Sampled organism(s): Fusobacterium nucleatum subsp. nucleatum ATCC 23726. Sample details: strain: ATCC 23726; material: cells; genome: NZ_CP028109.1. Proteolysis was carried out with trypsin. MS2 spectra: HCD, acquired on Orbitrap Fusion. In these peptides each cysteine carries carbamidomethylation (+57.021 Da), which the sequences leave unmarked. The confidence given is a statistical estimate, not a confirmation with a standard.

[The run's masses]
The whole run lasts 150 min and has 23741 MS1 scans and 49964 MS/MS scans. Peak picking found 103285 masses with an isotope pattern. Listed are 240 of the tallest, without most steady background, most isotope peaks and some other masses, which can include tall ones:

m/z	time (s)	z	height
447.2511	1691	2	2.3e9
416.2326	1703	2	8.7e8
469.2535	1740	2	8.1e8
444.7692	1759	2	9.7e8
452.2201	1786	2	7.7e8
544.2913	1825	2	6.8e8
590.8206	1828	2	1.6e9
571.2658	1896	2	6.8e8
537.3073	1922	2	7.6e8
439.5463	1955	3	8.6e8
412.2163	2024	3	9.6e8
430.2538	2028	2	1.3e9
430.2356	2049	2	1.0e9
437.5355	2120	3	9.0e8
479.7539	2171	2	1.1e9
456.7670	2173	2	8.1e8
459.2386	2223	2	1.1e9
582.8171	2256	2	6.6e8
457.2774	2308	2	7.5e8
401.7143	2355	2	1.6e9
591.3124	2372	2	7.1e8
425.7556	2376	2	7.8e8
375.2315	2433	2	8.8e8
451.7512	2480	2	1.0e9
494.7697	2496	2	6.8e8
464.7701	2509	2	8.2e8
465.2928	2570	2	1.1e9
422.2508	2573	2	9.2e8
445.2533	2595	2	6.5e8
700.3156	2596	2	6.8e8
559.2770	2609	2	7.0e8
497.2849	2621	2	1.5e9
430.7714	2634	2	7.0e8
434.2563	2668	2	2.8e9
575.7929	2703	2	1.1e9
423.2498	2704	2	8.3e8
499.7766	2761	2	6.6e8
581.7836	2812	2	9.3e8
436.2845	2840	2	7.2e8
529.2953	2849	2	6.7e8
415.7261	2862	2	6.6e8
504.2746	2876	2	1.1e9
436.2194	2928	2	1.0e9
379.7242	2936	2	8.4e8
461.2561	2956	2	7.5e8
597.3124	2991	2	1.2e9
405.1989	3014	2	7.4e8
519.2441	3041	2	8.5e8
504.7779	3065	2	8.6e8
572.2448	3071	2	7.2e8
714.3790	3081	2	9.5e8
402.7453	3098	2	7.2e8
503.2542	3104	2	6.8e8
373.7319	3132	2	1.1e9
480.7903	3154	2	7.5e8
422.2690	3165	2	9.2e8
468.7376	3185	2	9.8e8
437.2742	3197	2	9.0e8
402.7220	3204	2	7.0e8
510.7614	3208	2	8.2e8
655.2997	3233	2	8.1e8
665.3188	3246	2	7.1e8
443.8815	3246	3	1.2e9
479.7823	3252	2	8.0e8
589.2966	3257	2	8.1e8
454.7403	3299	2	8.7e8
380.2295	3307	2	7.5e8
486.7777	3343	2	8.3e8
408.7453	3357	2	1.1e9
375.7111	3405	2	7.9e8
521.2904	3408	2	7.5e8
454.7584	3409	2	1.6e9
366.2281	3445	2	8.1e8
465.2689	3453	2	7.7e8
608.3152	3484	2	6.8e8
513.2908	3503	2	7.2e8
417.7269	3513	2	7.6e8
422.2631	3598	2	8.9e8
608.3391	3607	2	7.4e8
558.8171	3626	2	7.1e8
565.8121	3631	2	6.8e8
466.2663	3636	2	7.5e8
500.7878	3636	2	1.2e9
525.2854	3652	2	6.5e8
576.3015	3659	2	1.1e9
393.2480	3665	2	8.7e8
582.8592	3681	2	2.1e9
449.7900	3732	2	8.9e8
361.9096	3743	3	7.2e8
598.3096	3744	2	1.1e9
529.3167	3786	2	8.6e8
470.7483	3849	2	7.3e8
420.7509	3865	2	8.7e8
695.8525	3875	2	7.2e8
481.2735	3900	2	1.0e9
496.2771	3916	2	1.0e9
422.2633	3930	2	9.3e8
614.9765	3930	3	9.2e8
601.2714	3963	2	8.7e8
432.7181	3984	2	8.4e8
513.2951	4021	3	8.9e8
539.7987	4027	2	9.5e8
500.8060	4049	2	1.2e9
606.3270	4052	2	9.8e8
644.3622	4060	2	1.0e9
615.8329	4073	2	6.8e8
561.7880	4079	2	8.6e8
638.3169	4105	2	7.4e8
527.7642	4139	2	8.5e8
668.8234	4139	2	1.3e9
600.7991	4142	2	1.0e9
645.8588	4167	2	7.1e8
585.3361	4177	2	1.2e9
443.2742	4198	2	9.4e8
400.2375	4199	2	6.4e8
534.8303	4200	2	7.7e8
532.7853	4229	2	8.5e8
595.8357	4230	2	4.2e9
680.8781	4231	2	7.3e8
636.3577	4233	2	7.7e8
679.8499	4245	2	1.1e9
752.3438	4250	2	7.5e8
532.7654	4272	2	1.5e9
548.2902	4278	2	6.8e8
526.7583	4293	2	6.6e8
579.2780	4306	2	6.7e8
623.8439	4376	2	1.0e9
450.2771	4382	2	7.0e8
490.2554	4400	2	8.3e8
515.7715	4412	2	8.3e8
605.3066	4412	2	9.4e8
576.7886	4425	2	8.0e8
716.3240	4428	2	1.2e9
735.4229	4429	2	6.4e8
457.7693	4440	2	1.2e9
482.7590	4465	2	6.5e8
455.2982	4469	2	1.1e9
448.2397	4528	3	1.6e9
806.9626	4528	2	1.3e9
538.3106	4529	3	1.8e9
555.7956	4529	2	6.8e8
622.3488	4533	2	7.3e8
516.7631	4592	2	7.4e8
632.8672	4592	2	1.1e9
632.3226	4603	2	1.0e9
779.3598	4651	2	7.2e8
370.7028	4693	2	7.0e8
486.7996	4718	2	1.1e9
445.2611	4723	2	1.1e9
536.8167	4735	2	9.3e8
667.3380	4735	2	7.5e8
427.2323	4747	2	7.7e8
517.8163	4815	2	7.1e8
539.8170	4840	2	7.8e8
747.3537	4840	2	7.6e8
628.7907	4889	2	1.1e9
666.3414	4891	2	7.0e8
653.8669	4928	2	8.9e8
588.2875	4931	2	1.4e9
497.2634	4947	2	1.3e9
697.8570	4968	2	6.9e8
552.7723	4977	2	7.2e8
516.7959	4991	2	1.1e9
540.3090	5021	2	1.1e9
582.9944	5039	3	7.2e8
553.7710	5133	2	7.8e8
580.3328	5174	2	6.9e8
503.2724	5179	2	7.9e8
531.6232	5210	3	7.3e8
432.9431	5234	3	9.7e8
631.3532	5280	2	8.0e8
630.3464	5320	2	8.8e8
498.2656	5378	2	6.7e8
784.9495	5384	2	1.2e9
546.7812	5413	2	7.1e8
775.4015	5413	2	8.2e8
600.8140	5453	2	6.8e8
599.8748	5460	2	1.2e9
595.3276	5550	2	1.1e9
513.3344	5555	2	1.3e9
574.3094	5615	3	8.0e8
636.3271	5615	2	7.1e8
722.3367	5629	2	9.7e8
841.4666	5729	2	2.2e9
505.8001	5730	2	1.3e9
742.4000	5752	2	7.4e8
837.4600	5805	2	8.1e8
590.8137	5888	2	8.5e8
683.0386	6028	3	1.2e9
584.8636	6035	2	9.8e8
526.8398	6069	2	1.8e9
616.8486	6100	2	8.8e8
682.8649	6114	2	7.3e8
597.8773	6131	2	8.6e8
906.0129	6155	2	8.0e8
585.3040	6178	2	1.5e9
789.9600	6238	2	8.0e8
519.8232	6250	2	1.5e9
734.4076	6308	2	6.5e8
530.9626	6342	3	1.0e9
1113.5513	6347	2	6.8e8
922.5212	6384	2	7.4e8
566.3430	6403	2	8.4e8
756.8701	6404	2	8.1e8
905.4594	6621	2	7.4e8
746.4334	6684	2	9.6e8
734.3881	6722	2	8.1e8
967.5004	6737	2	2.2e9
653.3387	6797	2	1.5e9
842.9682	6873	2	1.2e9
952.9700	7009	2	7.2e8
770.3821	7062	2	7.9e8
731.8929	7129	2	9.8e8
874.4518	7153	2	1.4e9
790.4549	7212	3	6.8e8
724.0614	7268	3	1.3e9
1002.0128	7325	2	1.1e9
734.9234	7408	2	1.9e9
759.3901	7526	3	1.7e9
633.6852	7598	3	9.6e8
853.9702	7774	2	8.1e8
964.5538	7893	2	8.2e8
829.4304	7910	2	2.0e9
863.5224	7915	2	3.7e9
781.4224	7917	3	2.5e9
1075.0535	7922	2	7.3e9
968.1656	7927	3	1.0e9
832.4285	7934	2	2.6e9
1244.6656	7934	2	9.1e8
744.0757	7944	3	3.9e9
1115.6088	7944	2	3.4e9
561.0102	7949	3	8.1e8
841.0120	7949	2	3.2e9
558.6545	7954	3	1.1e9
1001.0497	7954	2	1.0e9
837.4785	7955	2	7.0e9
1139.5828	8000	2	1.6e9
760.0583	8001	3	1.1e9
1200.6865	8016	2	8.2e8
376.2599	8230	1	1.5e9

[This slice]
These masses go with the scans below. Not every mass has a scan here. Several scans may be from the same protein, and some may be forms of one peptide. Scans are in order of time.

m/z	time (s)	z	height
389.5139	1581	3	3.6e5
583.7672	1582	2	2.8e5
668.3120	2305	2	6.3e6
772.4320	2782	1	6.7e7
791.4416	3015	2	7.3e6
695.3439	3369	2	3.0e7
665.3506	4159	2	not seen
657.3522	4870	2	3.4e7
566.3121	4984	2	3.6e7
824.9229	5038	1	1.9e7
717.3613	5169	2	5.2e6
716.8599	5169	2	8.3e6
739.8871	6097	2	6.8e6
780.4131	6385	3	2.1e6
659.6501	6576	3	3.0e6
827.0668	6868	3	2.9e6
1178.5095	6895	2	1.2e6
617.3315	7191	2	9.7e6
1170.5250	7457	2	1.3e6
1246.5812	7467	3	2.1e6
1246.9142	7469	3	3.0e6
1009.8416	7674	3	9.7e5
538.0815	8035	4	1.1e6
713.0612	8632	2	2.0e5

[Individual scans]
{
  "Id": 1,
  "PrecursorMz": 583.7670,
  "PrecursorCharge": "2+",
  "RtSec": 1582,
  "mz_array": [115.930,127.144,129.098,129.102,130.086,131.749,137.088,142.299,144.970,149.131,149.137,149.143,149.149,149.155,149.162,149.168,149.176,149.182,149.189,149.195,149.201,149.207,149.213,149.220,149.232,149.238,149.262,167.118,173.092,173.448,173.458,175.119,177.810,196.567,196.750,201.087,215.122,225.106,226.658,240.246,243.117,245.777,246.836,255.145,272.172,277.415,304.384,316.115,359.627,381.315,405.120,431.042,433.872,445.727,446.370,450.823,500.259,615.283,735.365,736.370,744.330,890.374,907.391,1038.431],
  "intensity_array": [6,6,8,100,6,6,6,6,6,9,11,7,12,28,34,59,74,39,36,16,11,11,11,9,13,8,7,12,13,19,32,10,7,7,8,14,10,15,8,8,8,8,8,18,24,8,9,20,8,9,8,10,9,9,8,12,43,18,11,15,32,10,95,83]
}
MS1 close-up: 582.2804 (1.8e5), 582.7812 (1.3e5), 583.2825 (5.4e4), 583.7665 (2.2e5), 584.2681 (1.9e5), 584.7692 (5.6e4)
Proposed sequence: KMYEDNNPR (almost certain)
Fragment annotation: 907.391: y7, 1038.431: y8, 500.259: y4, 744.330: y6, 272.172: y2, 255.145: y2-NH3, 615.283: y5, 175.119: y1, 243.117: b2-NH3

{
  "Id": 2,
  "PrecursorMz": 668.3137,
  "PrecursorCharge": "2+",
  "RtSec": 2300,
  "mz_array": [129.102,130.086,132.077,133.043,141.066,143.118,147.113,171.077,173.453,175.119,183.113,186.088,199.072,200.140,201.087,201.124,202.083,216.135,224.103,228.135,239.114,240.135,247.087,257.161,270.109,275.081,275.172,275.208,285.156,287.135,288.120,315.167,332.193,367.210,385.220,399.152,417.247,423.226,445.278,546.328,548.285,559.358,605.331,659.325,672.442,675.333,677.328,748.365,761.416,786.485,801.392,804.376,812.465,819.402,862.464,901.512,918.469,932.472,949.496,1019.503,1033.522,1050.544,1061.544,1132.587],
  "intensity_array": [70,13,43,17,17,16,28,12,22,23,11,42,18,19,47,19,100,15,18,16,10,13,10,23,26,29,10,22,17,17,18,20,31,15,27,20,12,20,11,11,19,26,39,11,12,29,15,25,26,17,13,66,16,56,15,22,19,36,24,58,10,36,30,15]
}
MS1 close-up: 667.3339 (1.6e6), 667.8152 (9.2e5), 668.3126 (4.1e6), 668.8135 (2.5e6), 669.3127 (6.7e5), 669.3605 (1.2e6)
Proposed sequence: NCCDNLGNIKK (highly likely); or ESAEVAAEYHTK at M+1 (less likely)
Fragment annotation under the best match: 129.102: y1-H2O, 1061.544: y9, 275.081: b2, 147.113: y1, 559.358: y5, 901.512: y8, 275.208: y2, 133.043: immonium C(cam), 786.485: y7, 130.086: y1-NH3, 672.442: y6, 247.087: a2
Probable co-eluting peptide: SNLSKEEEIER, 2+, precursor 667.33. Ions: 175.119: y1, 202.083: b2, 315.167: b3, 417.247: y3, 675.333: y5, 804.376: y6, 932.472: y7, 1019.503: y8, 1132.587: y9

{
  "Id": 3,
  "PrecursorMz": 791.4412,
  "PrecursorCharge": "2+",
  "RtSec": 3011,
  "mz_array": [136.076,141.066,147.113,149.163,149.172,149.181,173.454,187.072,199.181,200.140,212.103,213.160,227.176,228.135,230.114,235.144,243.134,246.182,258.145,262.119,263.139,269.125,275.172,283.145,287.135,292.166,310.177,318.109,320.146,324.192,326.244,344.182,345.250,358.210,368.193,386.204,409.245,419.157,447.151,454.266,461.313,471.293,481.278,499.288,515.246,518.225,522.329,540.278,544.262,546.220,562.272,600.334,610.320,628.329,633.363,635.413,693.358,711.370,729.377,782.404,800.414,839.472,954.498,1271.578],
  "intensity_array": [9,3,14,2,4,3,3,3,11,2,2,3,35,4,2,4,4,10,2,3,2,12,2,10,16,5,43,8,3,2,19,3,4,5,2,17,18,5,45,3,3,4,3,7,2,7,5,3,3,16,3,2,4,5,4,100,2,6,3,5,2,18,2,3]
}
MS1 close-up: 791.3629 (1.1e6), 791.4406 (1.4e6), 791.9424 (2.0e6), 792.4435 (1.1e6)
Proposed sequence: none found

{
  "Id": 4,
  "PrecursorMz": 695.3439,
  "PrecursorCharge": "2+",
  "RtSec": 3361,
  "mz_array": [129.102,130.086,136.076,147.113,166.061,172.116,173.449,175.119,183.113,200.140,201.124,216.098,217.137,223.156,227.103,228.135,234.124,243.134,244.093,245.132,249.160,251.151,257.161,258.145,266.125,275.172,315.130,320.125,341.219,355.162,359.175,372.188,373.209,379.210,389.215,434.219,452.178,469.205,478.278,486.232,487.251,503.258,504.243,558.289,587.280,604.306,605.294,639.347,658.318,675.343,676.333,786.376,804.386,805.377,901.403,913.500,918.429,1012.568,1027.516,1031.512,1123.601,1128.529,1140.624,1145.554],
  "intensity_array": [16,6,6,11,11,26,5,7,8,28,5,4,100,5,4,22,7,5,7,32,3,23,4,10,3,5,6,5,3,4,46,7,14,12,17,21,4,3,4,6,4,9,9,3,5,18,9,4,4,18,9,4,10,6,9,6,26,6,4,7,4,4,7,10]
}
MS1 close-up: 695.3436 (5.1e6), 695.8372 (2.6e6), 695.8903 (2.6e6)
Proposed sequence: MININEATNNQK (almost certain)
Fragment annotation: 217.137: a2, 359.175: b3, 245.132: b2, 200.140: internal-IN-CO, 918.429: y8, 228.135: internal-IN, 604.306: y5, 675.343: y6, 389.215: y3, 129.102: y1-H2O, 147.113: y1, 258.145: y2-NH3, 804.386: y7, 1145.554: y10, 901.403: y8-NH3, 503.258: y4, 244.093: internal-NE, 372.188: y3-NH3, 1031.512: y9, 315.130: internal-NEA, 130.086: y1-NH3, 486.232: y4-NH3, 275.172: y2, 587.280: y5-NH3, 257.161: y2-H2O, 658.318: y6-NH3, 1128.529: y10-NH3, 786.376: b7, 216.098: internal-TN, 341.219: internal-INI
Probable co-eluting peptide: IHQVLLEANPEK, 2+, precursor 695.89. Ions: 251.151: b2, 373.209: y3, 379.210: b3, 478.278: b4, 487.251: y4, 558.289: y5, 913.500: y8, 1012.568: y9, 1140.624: y10

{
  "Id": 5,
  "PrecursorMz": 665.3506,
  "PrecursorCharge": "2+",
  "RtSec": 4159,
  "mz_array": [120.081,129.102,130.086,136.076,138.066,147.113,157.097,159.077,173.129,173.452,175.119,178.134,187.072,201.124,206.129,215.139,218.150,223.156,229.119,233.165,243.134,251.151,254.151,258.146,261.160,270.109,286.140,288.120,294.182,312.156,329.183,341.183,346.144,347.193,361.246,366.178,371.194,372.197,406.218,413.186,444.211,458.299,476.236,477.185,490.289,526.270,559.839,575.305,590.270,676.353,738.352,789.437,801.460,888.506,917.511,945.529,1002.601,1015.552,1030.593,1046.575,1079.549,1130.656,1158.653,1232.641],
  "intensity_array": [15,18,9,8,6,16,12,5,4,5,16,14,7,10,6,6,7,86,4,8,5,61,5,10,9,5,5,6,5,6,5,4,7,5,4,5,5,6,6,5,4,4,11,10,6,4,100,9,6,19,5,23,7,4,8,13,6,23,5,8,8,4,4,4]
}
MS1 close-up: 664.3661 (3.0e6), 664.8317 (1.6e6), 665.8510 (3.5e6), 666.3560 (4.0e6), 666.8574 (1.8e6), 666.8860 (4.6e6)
Proposed sequence: HLPTM(+15.99)MIETIK (about even); or HLPTMM(+15.99)IETIK (about even)
Fragment annotation under the best match: 223.156: a2, 251.151: b2, 1015.552: y9-CH4SO, 129.102: y1-H2O, 147.113: y1, 477.185: internal-PTM(+15.99)M, 130.086: y1-NH3, 1079.549: y9, 346.144: internal-PTM(+15.99), 590.270: internal-PTM(+15.99)MI, 490.289: y4, 361.246: y3

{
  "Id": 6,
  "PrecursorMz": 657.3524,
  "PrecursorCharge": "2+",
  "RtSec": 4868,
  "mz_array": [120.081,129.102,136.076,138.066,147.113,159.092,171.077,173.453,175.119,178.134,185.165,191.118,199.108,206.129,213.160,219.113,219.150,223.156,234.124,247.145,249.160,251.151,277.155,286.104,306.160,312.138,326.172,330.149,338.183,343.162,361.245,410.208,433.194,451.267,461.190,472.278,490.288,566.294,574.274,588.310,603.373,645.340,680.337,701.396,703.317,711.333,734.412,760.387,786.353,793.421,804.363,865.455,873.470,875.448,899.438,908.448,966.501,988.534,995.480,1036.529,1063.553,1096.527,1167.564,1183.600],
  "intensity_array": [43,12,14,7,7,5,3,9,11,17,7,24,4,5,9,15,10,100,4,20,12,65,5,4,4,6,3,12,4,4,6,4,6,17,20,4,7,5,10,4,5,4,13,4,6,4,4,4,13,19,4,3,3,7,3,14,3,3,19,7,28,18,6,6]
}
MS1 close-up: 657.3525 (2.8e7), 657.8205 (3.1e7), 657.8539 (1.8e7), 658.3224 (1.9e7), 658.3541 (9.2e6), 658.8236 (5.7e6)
Proposed sequence: HLPTMMIETIK (almost certain)
Fragment annotation: 223.156: a2, 251.151: b2, 1063.553: y9, 461.190: internal-PTMM, 129.102: y1-H2O, 330.149: internal-PTM, 574.274: internal-PTMMI, 490.288: y4, 147.113: y1, 703.317: internal-PTMMIE, 361.245: y3, 312.138: internal-PTM-H2O, 603.373: y5, 711.333: b6, 734.412: y6, 472.278: y4-H2O, 966.501: y8, 865.455: y7
Probable co-eluting peptide: FATSDLNDLYR, 2+, precursor 657.82. Ions: 175.119: y1, 219.113: b2, 338.183: y2, 451.267: y3, 566.294: y4, 680.337: y5, 793.421: y6, 908.448: y7, 995.480: y8, 1096.527: y9, 1167.564: y10

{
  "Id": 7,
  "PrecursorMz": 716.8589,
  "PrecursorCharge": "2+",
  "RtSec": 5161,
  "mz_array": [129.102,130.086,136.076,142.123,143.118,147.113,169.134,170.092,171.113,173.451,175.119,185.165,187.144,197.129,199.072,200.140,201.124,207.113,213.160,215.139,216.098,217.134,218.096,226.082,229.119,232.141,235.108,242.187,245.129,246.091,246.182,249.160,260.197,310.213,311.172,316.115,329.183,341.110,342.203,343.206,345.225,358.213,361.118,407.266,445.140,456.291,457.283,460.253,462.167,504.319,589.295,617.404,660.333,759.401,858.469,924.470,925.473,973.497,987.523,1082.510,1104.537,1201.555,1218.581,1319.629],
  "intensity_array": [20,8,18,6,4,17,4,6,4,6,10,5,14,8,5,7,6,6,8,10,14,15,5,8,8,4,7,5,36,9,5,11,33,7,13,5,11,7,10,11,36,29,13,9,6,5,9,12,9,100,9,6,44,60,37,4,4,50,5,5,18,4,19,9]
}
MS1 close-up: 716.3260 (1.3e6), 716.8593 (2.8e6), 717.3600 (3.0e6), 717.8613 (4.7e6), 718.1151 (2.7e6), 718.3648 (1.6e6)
Proposed sequence: ITNMDVVAEDLGR (almost certain)
Fragment annotation: 759.401: y7, 973.497: y9, 660.333: y6, 858.469: y8, 345.225: y3, 1218.581: y11, 1104.537: y10, 187.144: a2, 216.098: internal-TN, 311.172: b3-H2O, 361.118: internal-NMD, 460.253: y4, 329.183: b3, 215.139: b2, 175.119: y1, 246.091: internal-NM, 462.167: internal-TNMD, 589.295: y5, 1319.629: y12, 229.119: internal-DL, 197.129: b2-H2O, 201.124: internal-DL-CO, 218.096: internal-NM-CO, 316.115: internal-AED, 171.113: internal-VA, 232.141: y2, 143.118: internal-VA-CO

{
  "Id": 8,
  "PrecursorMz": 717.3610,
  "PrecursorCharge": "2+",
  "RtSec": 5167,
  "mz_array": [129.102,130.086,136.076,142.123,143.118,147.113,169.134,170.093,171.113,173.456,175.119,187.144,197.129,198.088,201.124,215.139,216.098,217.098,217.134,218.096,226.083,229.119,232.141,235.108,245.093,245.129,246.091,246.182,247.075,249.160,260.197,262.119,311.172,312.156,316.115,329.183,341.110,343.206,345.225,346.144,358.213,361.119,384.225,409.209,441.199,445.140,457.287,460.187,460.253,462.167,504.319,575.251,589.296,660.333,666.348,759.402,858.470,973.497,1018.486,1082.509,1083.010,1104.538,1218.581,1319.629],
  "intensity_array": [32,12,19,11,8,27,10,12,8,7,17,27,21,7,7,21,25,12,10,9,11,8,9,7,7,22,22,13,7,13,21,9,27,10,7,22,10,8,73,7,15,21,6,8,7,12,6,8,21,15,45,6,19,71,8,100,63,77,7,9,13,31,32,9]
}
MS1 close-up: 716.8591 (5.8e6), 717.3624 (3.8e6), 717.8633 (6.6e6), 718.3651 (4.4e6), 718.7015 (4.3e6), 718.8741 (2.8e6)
Proposed sequence: ITNMDVVAEDLGR at M+1 (almost certain)
Fragment annotation: 759.402: y7, 973.497: y9, 345.225: y3, 660.333: y6, 858.470: y8, 1218.581: y11, 1104.538: y10, 187.144: a2, 311.172: b3-H2O, 216.098: internal-TN, 329.183: b3, 246.091: internal-NM, 197.129: b2-H2O, 215.139: b2, 361.119: internal-NMD, 460.253: y4, 589.296: y5, 175.119: y1, 462.167: internal-TNMD, 312.156: b3-NH3, 232.141: y2, 1319.629: y12, 218.096: internal-NM-CO, 460.187: internal-NMDV, 229.119: internal-DL, 143.118: internal-VA-CO, 171.113: internal-VA, 247.075: internal-MD, 316.115: internal-AED, 346.144: internal-MDV, 201.124: internal-DL-CO, 198.088: internal-TN-H2O, 575.251: b5

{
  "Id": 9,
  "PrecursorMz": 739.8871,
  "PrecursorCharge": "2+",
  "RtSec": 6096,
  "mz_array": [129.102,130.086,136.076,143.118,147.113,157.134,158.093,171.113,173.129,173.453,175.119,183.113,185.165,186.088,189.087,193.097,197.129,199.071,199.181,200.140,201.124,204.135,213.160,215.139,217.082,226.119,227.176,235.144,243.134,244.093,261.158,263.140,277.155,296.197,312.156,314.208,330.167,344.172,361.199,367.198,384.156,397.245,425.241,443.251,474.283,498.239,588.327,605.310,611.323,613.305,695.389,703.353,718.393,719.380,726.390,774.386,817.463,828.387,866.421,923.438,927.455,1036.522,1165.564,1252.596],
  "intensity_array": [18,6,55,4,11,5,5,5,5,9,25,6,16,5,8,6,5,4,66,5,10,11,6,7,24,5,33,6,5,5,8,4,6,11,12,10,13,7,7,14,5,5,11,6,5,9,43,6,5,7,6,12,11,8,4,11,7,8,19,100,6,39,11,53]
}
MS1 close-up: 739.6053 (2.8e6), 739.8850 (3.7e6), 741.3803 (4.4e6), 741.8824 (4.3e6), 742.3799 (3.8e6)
Proposed sequence: LLSEIGYDNLWR (almost certain)
Fragment annotation: 923.438: y7, 199.181: a2, 136.076: immonium Y, 1252.596: y10, 588.327: y4, 1036.522: y8, 227.176: b2, 175.119: y1, 217.082: internal-SE, 866.421: y6, 330.167: internal-LSE, 703.353: y5, 312.156: internal-LSE-H2O, 1165.564: y9, 425.241: b4-H2O, 296.197: b3-H2O, 314.208: b3, 201.124: internal-LS, 189.087: internal-SE-CO, 344.172: y2-NH3, 215.139: internal-EI-CO, 361.199: y2, 443.251: b4, 183.113: internal-LS-H2O, 173.129: internal-LS-CO, 171.113: internal-IG, 474.283: y3, 243.134: internal-EI, 158.093: y1-NH3, 143.118: internal-IG-CO, 199.071: internal-SE-H2O

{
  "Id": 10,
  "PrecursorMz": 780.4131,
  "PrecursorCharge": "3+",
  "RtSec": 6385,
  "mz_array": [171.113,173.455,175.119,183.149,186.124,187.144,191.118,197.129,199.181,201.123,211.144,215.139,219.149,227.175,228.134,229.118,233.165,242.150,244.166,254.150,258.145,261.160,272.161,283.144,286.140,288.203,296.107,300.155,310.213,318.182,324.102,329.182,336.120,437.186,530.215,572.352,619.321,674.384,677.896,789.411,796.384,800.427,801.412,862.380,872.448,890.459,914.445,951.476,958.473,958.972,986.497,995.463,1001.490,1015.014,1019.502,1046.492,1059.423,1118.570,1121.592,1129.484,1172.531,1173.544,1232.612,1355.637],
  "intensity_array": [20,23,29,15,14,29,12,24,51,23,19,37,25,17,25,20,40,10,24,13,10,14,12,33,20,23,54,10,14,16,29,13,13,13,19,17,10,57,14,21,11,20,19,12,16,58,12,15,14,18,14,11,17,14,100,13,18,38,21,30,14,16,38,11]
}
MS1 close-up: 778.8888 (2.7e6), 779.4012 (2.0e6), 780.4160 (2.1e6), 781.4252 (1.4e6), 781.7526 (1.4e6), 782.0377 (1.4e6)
Proposed sequence: IIGDLPIYVATHSADTWQNPK (about even)
Fragment annotation: 1019.502: y18-H2O++, 199.181: a2, 244.166: y2, 227.175: b2, 1046.492: y9, 1355.637: y12

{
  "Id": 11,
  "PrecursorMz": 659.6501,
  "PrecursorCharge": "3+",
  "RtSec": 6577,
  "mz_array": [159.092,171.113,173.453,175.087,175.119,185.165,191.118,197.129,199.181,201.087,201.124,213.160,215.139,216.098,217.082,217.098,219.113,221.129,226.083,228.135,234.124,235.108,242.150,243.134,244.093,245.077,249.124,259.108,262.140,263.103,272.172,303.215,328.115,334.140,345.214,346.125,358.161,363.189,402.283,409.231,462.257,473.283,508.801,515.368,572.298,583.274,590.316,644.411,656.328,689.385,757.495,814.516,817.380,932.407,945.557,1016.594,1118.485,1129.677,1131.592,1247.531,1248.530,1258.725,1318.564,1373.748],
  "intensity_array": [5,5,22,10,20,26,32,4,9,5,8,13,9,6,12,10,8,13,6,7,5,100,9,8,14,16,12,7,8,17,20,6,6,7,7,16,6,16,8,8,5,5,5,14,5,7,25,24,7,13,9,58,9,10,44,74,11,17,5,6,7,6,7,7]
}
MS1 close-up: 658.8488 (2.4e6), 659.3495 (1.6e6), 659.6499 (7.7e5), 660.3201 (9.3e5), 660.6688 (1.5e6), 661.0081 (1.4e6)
Proposed sequence: VLEFGLAEWDNMYHPR (almost certain)
Fragment annotation: 185.165: a2, 175.119: y1, 272.172: y2, 213.160: b2, 1118.485: y8, 932.407: y7, 817.380: y6, 409.231: y3, 1318.564: y10, 1248.530: y9 iso1, 1247.531: y9, 572.298: y4, 159.092: immonium W

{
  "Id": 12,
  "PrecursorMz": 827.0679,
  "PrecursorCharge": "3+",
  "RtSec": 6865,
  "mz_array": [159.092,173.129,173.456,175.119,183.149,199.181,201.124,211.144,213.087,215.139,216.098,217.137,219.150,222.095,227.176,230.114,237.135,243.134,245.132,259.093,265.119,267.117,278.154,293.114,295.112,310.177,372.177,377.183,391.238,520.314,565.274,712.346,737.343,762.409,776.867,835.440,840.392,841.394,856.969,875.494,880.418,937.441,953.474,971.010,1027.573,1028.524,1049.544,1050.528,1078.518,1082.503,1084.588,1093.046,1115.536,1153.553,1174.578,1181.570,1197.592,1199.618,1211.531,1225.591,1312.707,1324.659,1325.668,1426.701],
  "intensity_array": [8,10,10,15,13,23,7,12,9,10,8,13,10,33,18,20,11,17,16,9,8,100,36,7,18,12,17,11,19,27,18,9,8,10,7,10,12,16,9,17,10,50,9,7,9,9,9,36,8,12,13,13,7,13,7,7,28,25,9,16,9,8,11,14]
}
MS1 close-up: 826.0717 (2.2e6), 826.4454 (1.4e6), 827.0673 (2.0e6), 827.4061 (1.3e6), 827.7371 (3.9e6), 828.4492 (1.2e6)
Proposed sequence: MYEDNNPRLENEVLEEIIMK (highly likely)
Fragment annotation: 267.117: a2, 278.154: y2, 391.238: y3, 295.112: b2, 372.177: internal-LEE, 875.494: y7, 1093.046: y18++, 762.409: y6, 1028.524: y17++, 856.969: y14++, 971.010: y16++, 1174.578: y19++
Probable co-eluting peptide: IITQFLGSLDNFER, 2+, precursor 826.94. Ions: 175.119: y1, 227.176: b2, 565.274: y4, 880.418: y7, 937.441: y8, 1050.528: y9, 1197.592: y10, 1426.701: y12

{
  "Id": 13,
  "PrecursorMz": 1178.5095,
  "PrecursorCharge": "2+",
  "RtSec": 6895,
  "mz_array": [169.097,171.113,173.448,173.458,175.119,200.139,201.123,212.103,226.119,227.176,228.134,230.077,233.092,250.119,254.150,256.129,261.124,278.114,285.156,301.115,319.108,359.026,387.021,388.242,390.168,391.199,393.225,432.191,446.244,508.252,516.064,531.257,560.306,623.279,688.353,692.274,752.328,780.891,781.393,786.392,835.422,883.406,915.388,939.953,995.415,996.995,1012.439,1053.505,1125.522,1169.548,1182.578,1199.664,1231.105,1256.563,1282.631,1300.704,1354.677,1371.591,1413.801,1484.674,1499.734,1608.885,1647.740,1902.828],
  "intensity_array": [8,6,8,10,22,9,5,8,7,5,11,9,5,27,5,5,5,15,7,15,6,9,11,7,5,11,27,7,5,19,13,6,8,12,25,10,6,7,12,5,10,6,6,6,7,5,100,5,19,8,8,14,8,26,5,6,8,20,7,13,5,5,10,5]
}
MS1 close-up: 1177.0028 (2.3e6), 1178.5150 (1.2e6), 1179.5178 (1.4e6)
Proposed sequence: NYLGNM(+15.99)YLDMLPYEDDFAR (highly likely)
Fragment annotation: 1012.439: y8, 393.225: y3, 250.119: a2, 1256.563: y10, 175.119: y1, 1371.591: y11, 508.252: y4, 1125.522: y9, 278.114: b2, 1484.674: y12, 623.279: y5, 391.199: b3, 1647.740: y13, 692.274: b6-NH3, 285.156: internal-LGN, 432.191: internal-LGNM(+15.99), 995.415: y8-NH3, 319.108: internal-GNM(+15.99), 171.113: internal-LG, 752.328: y6, 915.388: y7, 390.168: internal-PYE, 261.124: internal-PY

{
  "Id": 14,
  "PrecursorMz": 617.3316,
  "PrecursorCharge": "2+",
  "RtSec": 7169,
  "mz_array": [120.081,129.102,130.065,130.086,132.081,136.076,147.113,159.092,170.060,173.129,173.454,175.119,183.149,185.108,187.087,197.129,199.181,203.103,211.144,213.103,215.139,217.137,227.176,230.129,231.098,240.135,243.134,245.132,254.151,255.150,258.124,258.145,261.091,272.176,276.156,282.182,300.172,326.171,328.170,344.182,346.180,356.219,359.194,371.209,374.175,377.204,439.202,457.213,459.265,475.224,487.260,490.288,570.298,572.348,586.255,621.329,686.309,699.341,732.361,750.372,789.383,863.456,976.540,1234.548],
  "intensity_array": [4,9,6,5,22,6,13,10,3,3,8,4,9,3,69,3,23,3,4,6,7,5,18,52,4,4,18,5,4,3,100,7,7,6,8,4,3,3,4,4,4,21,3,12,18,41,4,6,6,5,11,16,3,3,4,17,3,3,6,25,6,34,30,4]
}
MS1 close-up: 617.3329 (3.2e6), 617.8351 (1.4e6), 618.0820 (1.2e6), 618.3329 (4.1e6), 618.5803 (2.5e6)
Proposed sequence: AWLLEMITEK (almost certain)
Fragment annotation: 258.124: b2, 230.129: a2, 377.204: y3, 863.456: y7, 976.540: y8, 750.372: y6, 199.181: internal-LL-CO, 356.219: internal-LLE, 374.175: internal-LEM, 243.134: internal-LE, 227.176: internal-LL, 621.329: y5, 490.288: y4, 147.113: y1, 371.209: b3, 487.260: internal-LLEM, 159.092: immonium W, 129.102: y1-H2O, 276.156: y2, 261.091: internal-EM, 215.139: internal-IT, 258.145: y2-H2O, 732.361: y6-H2O, 272.176: internal-WL-CO, 130.086: y1-NH3, 475.224: internal-EMIT, 217.137: internal-MI-CO, 245.132: internal-MI, 346.180: internal-MIT, 231.098: internal-TE, 328.170: internal-MIT-H2O, 344.182: internal-ITE, 203.103: internal-TE-CO, 359.194: y3-H2O, 326.171: internal-ITE-H2O, 300.172: internal-WL, 197.129: internal-IT-H2O

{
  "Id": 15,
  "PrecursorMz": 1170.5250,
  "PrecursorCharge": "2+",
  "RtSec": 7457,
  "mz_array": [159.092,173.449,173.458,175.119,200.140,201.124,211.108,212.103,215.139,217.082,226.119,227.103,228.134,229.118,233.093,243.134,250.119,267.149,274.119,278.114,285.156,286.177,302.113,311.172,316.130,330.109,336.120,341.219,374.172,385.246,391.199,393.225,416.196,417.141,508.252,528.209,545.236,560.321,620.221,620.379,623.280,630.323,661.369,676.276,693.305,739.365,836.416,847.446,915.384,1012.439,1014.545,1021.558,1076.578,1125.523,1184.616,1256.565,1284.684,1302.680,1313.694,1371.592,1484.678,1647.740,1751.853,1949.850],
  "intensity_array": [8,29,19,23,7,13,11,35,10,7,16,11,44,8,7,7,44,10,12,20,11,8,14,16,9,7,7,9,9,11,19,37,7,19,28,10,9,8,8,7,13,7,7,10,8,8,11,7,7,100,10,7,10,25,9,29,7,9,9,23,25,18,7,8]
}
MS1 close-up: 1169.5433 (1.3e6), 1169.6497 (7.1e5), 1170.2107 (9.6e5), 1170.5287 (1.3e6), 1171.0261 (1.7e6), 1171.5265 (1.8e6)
Relative to scan 13, this peptide measures about 15.97 Da lighter. Shared peaks include scan 13's y5, y7, y8, y9, y10, y11, y12 and y13.
Proposed sequence: NYLGNMYLDMLPYEDDFAR (almost certain)
Fragment annotation: 1012.439: y8, 250.119: a2, 393.225: y3, 1256.565: y10, 508.252: y4, 1125.523: y9, 1484.678: y12, 1371.592: y11, 175.119: y1, 278.114: b2, 391.199: b3, 1647.740: y13, 201.124: internal-LD-CO, 623.280: y5, 285.156: internal-LGN, 676.276: b6-NH3, 545.236: b5-NH3, 374.172: b3-NH3, 229.118: internal-LD, 620.221: internal-PYEDD, 693.305: b6, 1949.850: y16, 416.196: internal-LGNM, 915.384: y7

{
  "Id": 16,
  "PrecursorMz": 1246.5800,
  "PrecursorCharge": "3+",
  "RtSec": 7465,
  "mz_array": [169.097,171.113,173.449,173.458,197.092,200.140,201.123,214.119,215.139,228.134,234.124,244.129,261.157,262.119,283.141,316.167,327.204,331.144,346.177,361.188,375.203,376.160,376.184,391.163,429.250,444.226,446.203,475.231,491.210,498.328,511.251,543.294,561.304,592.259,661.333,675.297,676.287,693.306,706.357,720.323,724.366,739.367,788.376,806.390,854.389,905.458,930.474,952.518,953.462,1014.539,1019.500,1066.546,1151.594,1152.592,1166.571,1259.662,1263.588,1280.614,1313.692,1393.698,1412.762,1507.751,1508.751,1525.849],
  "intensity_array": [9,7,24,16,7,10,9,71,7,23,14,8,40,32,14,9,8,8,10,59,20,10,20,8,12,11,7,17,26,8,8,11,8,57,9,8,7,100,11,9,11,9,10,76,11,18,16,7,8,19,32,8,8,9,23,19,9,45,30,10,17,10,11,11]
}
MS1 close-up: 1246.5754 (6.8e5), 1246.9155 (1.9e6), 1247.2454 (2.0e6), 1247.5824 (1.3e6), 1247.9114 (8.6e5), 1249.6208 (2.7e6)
Proposed sequence: VNFLSYINSNQNNTETDFENINFNVLTTDDNK (almost certain)
Fragment annotation: 693.306: y6, 806.390: y7, 214.119: b2, 361.188: b3, 592.259: y5, 261.157: y2, 262.119: internal-NF, 1019.500: y9, 491.210: y4, 228.134: internal-IN, 1166.571: y10, 375.203: internal-NFL, 376.184: y3, 905.458: y8, 475.231: internal-NFNV, 234.124: internal-NF-CO, 706.357: b6-H2O, 724.366: b6, 444.226: y8-H2O++, 1508.751: y13 iso1, 543.294: b5-H2O, 788.376: y7-H2O, 376.160: internal-NFN, 200.140: internal-IN-CO, 1393.698: y12, 1507.751: y13, 201.123: internal-LS, 675.297: y6-H2O, 327.204: internal-NVL, 561.304: b5, 391.163: internal-FEN, 244.129: y2-NH3, 197.092: b2-NH3, 215.139: internal-LT

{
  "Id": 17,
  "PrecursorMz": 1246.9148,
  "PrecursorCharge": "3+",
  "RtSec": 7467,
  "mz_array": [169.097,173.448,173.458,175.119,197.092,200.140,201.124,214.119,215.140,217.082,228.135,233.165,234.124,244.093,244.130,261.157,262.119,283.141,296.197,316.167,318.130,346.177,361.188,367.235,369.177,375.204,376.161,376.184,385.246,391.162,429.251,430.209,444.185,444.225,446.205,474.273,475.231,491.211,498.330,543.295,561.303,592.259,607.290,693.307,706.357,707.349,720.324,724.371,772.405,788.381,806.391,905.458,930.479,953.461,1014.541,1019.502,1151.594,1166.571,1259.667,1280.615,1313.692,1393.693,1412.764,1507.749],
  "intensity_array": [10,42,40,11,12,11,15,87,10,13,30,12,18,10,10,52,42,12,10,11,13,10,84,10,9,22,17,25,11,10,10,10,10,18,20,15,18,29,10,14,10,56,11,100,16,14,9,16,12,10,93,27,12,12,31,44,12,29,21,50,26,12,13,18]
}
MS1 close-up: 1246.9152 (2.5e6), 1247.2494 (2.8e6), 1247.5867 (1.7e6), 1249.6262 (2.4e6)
Proposed sequence: VNFLSYINSNQNNTETDFENINFNVLTTDDNK at M+1 (about even); or VNFLSYINSDQNNTETDFENINFNVLTTDDNK (less likely)
Fragment annotation under the best match: 693.307: y6, 806.391: y7, 214.119: b2, 361.188: b3, 592.259: y5, 261.157: y2, 1019.502: y9, 262.119: internal-NF, 228.135: internal-IN, 491.211: y4, 1166.571: y10, 905.458: y8, 376.184: y3, 375.204: internal-NFL, 444.225: y8-H2O++, 234.124: internal-NF-CO, 1507.749: y13, 475.231: internal-NFNV, 376.161: internal-NFN, 724.371: b6, 706.357: b6-H2O, 474.273: b4, 201.124: internal-LS, 543.295: b5-H2O, 707.349: b6-NH3, 217.082: internal-TD, 318.130: internal-TTD, 1393.693: y12, 197.092: b2-NH3, 200.140: internal-IN-CO, 444.185: internal-NSNQ, 215.140: internal-LT, 391.162: internal-FEN, 788.381: y7-H2O, 244.130: y2-NH3, 561.303: b5, 244.093: internal-EN

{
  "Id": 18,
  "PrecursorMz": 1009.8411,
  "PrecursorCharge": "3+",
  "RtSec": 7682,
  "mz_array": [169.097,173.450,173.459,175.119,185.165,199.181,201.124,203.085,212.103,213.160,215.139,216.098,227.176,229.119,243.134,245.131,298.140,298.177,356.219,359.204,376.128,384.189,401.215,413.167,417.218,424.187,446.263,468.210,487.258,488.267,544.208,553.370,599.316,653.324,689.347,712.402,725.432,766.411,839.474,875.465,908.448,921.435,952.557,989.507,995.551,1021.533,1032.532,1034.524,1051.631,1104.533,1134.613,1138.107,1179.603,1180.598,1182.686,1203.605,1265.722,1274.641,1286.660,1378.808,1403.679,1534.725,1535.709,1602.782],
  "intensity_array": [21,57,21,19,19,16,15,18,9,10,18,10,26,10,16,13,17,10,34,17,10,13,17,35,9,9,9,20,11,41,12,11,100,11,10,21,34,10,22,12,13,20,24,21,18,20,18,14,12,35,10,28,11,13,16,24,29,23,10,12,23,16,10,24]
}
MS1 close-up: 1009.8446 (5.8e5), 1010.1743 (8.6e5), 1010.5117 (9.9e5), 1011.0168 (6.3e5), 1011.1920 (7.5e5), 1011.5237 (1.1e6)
Proposed sequence: unidentified

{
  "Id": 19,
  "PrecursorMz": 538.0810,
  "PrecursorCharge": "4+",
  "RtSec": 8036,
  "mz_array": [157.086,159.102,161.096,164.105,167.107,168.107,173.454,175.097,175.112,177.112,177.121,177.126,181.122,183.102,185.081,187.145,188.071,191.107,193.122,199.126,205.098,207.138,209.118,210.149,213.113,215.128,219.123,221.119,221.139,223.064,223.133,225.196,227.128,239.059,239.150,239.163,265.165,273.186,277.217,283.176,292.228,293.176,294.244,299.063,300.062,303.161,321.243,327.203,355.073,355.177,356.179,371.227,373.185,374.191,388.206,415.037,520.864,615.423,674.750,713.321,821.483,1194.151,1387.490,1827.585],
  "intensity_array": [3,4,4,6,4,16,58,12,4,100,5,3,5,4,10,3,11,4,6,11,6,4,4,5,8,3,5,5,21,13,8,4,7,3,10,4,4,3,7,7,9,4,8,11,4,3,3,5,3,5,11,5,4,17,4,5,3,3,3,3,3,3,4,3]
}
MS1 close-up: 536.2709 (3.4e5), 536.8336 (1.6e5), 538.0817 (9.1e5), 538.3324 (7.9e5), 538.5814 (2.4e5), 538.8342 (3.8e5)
Proposed sequence: unidentified

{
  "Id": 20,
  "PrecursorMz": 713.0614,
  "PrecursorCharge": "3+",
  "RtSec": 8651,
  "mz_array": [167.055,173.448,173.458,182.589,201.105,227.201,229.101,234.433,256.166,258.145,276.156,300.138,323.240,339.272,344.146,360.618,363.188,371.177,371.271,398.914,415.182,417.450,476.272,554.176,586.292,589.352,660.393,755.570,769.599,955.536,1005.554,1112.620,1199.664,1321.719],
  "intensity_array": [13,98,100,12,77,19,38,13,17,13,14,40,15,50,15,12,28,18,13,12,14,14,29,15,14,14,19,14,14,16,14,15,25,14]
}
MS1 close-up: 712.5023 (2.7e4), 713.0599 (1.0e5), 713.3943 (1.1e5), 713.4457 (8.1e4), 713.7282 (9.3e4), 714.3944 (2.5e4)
Proposed sequence: unassigned

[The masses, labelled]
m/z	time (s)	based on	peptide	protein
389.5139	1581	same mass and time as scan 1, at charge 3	KMYEDNNPR	Enhanced serine sensitivity protein SseB (D5RB37)
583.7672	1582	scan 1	KMYEDNNPR	Enhanced serine sensitivity protein SseB (D5RB37)
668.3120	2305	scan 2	NCCDNLGNIKK	Enhanced serine sensitivity protein SseB (D5RB37)
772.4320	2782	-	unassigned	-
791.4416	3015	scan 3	unassigned	-
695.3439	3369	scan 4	MININEATNNQK	Enhanced serine sensitivity protein SseB (D5RB37)
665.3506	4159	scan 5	HLPTM(+15.99)MIETIK (site uncertain)	Enhanced serine sensitivity protein SseB (D5RB37)
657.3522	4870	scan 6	HLPTMMIETIK	Enhanced serine sensitivity protein SseB (D5RB37)
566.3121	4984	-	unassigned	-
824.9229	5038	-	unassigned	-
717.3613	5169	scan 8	ITNMDVVAEDLGR at M+1	malQ
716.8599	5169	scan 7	ITNMDVVAEDLGR	malQ
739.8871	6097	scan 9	LLSEIGYDNLWR	HDIG domain protein (D5RB09)
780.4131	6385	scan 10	IIGDLPIYVATHSADTWQNPK (uncertain)	malQ, if the peptide is right
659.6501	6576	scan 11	VLEFGLAEWDNMYHPR	malQ
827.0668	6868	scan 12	MYEDNNPRLENEVLEEIIMK	Enhanced serine sensitivity protein SseB (D5RB37)
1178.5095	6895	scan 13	NYLGNM(+15.99)YLDMLPYEDDFAR	Enhanced serine sensitivity protein SseB (D5RB37)
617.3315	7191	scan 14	AWLLEMITEK	Enhanced serine sensitivity protein SseB (D5RB37)
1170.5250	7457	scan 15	NYLGNMYLDMLPYEDDFAR	Enhanced serine sensitivity protein SseB (D5RB37)
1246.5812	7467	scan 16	VNFLSYINSNQNNTETDFENINFNVLTTDDNK	Enhanced serine sensitivity protein SseB (D5RB37)
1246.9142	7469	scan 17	VNFLSYINSNQNNTETDFENINFNVLTTDDNK at M+1 (uncertain)	Enhanced serine sensitivity protein SseB (D5RB37), if the peptide is right
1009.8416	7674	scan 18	unassigned	-
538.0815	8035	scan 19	unassigned	-
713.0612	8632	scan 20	unassigned	-

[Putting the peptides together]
- Scans 1, 2, 4, 5, 6, 12, 13, 14, 15 and 16: 8 peptides of Enhanced serine sensitivity protein SseB (HMPREF0397_0422, D5RB37). These scans cover residues 1-12, 19-71, 162-193 and 220-238 of its 252 residues. Scan 17 may belong here too.
- Scans 7, 8 and 11: 2 peptides of 4-alpha-glucanotransferase (malQ, D5RDL6). These scans cover residues 331-343 and 362-377 of its 506 residues. Scan 10 may belong here too.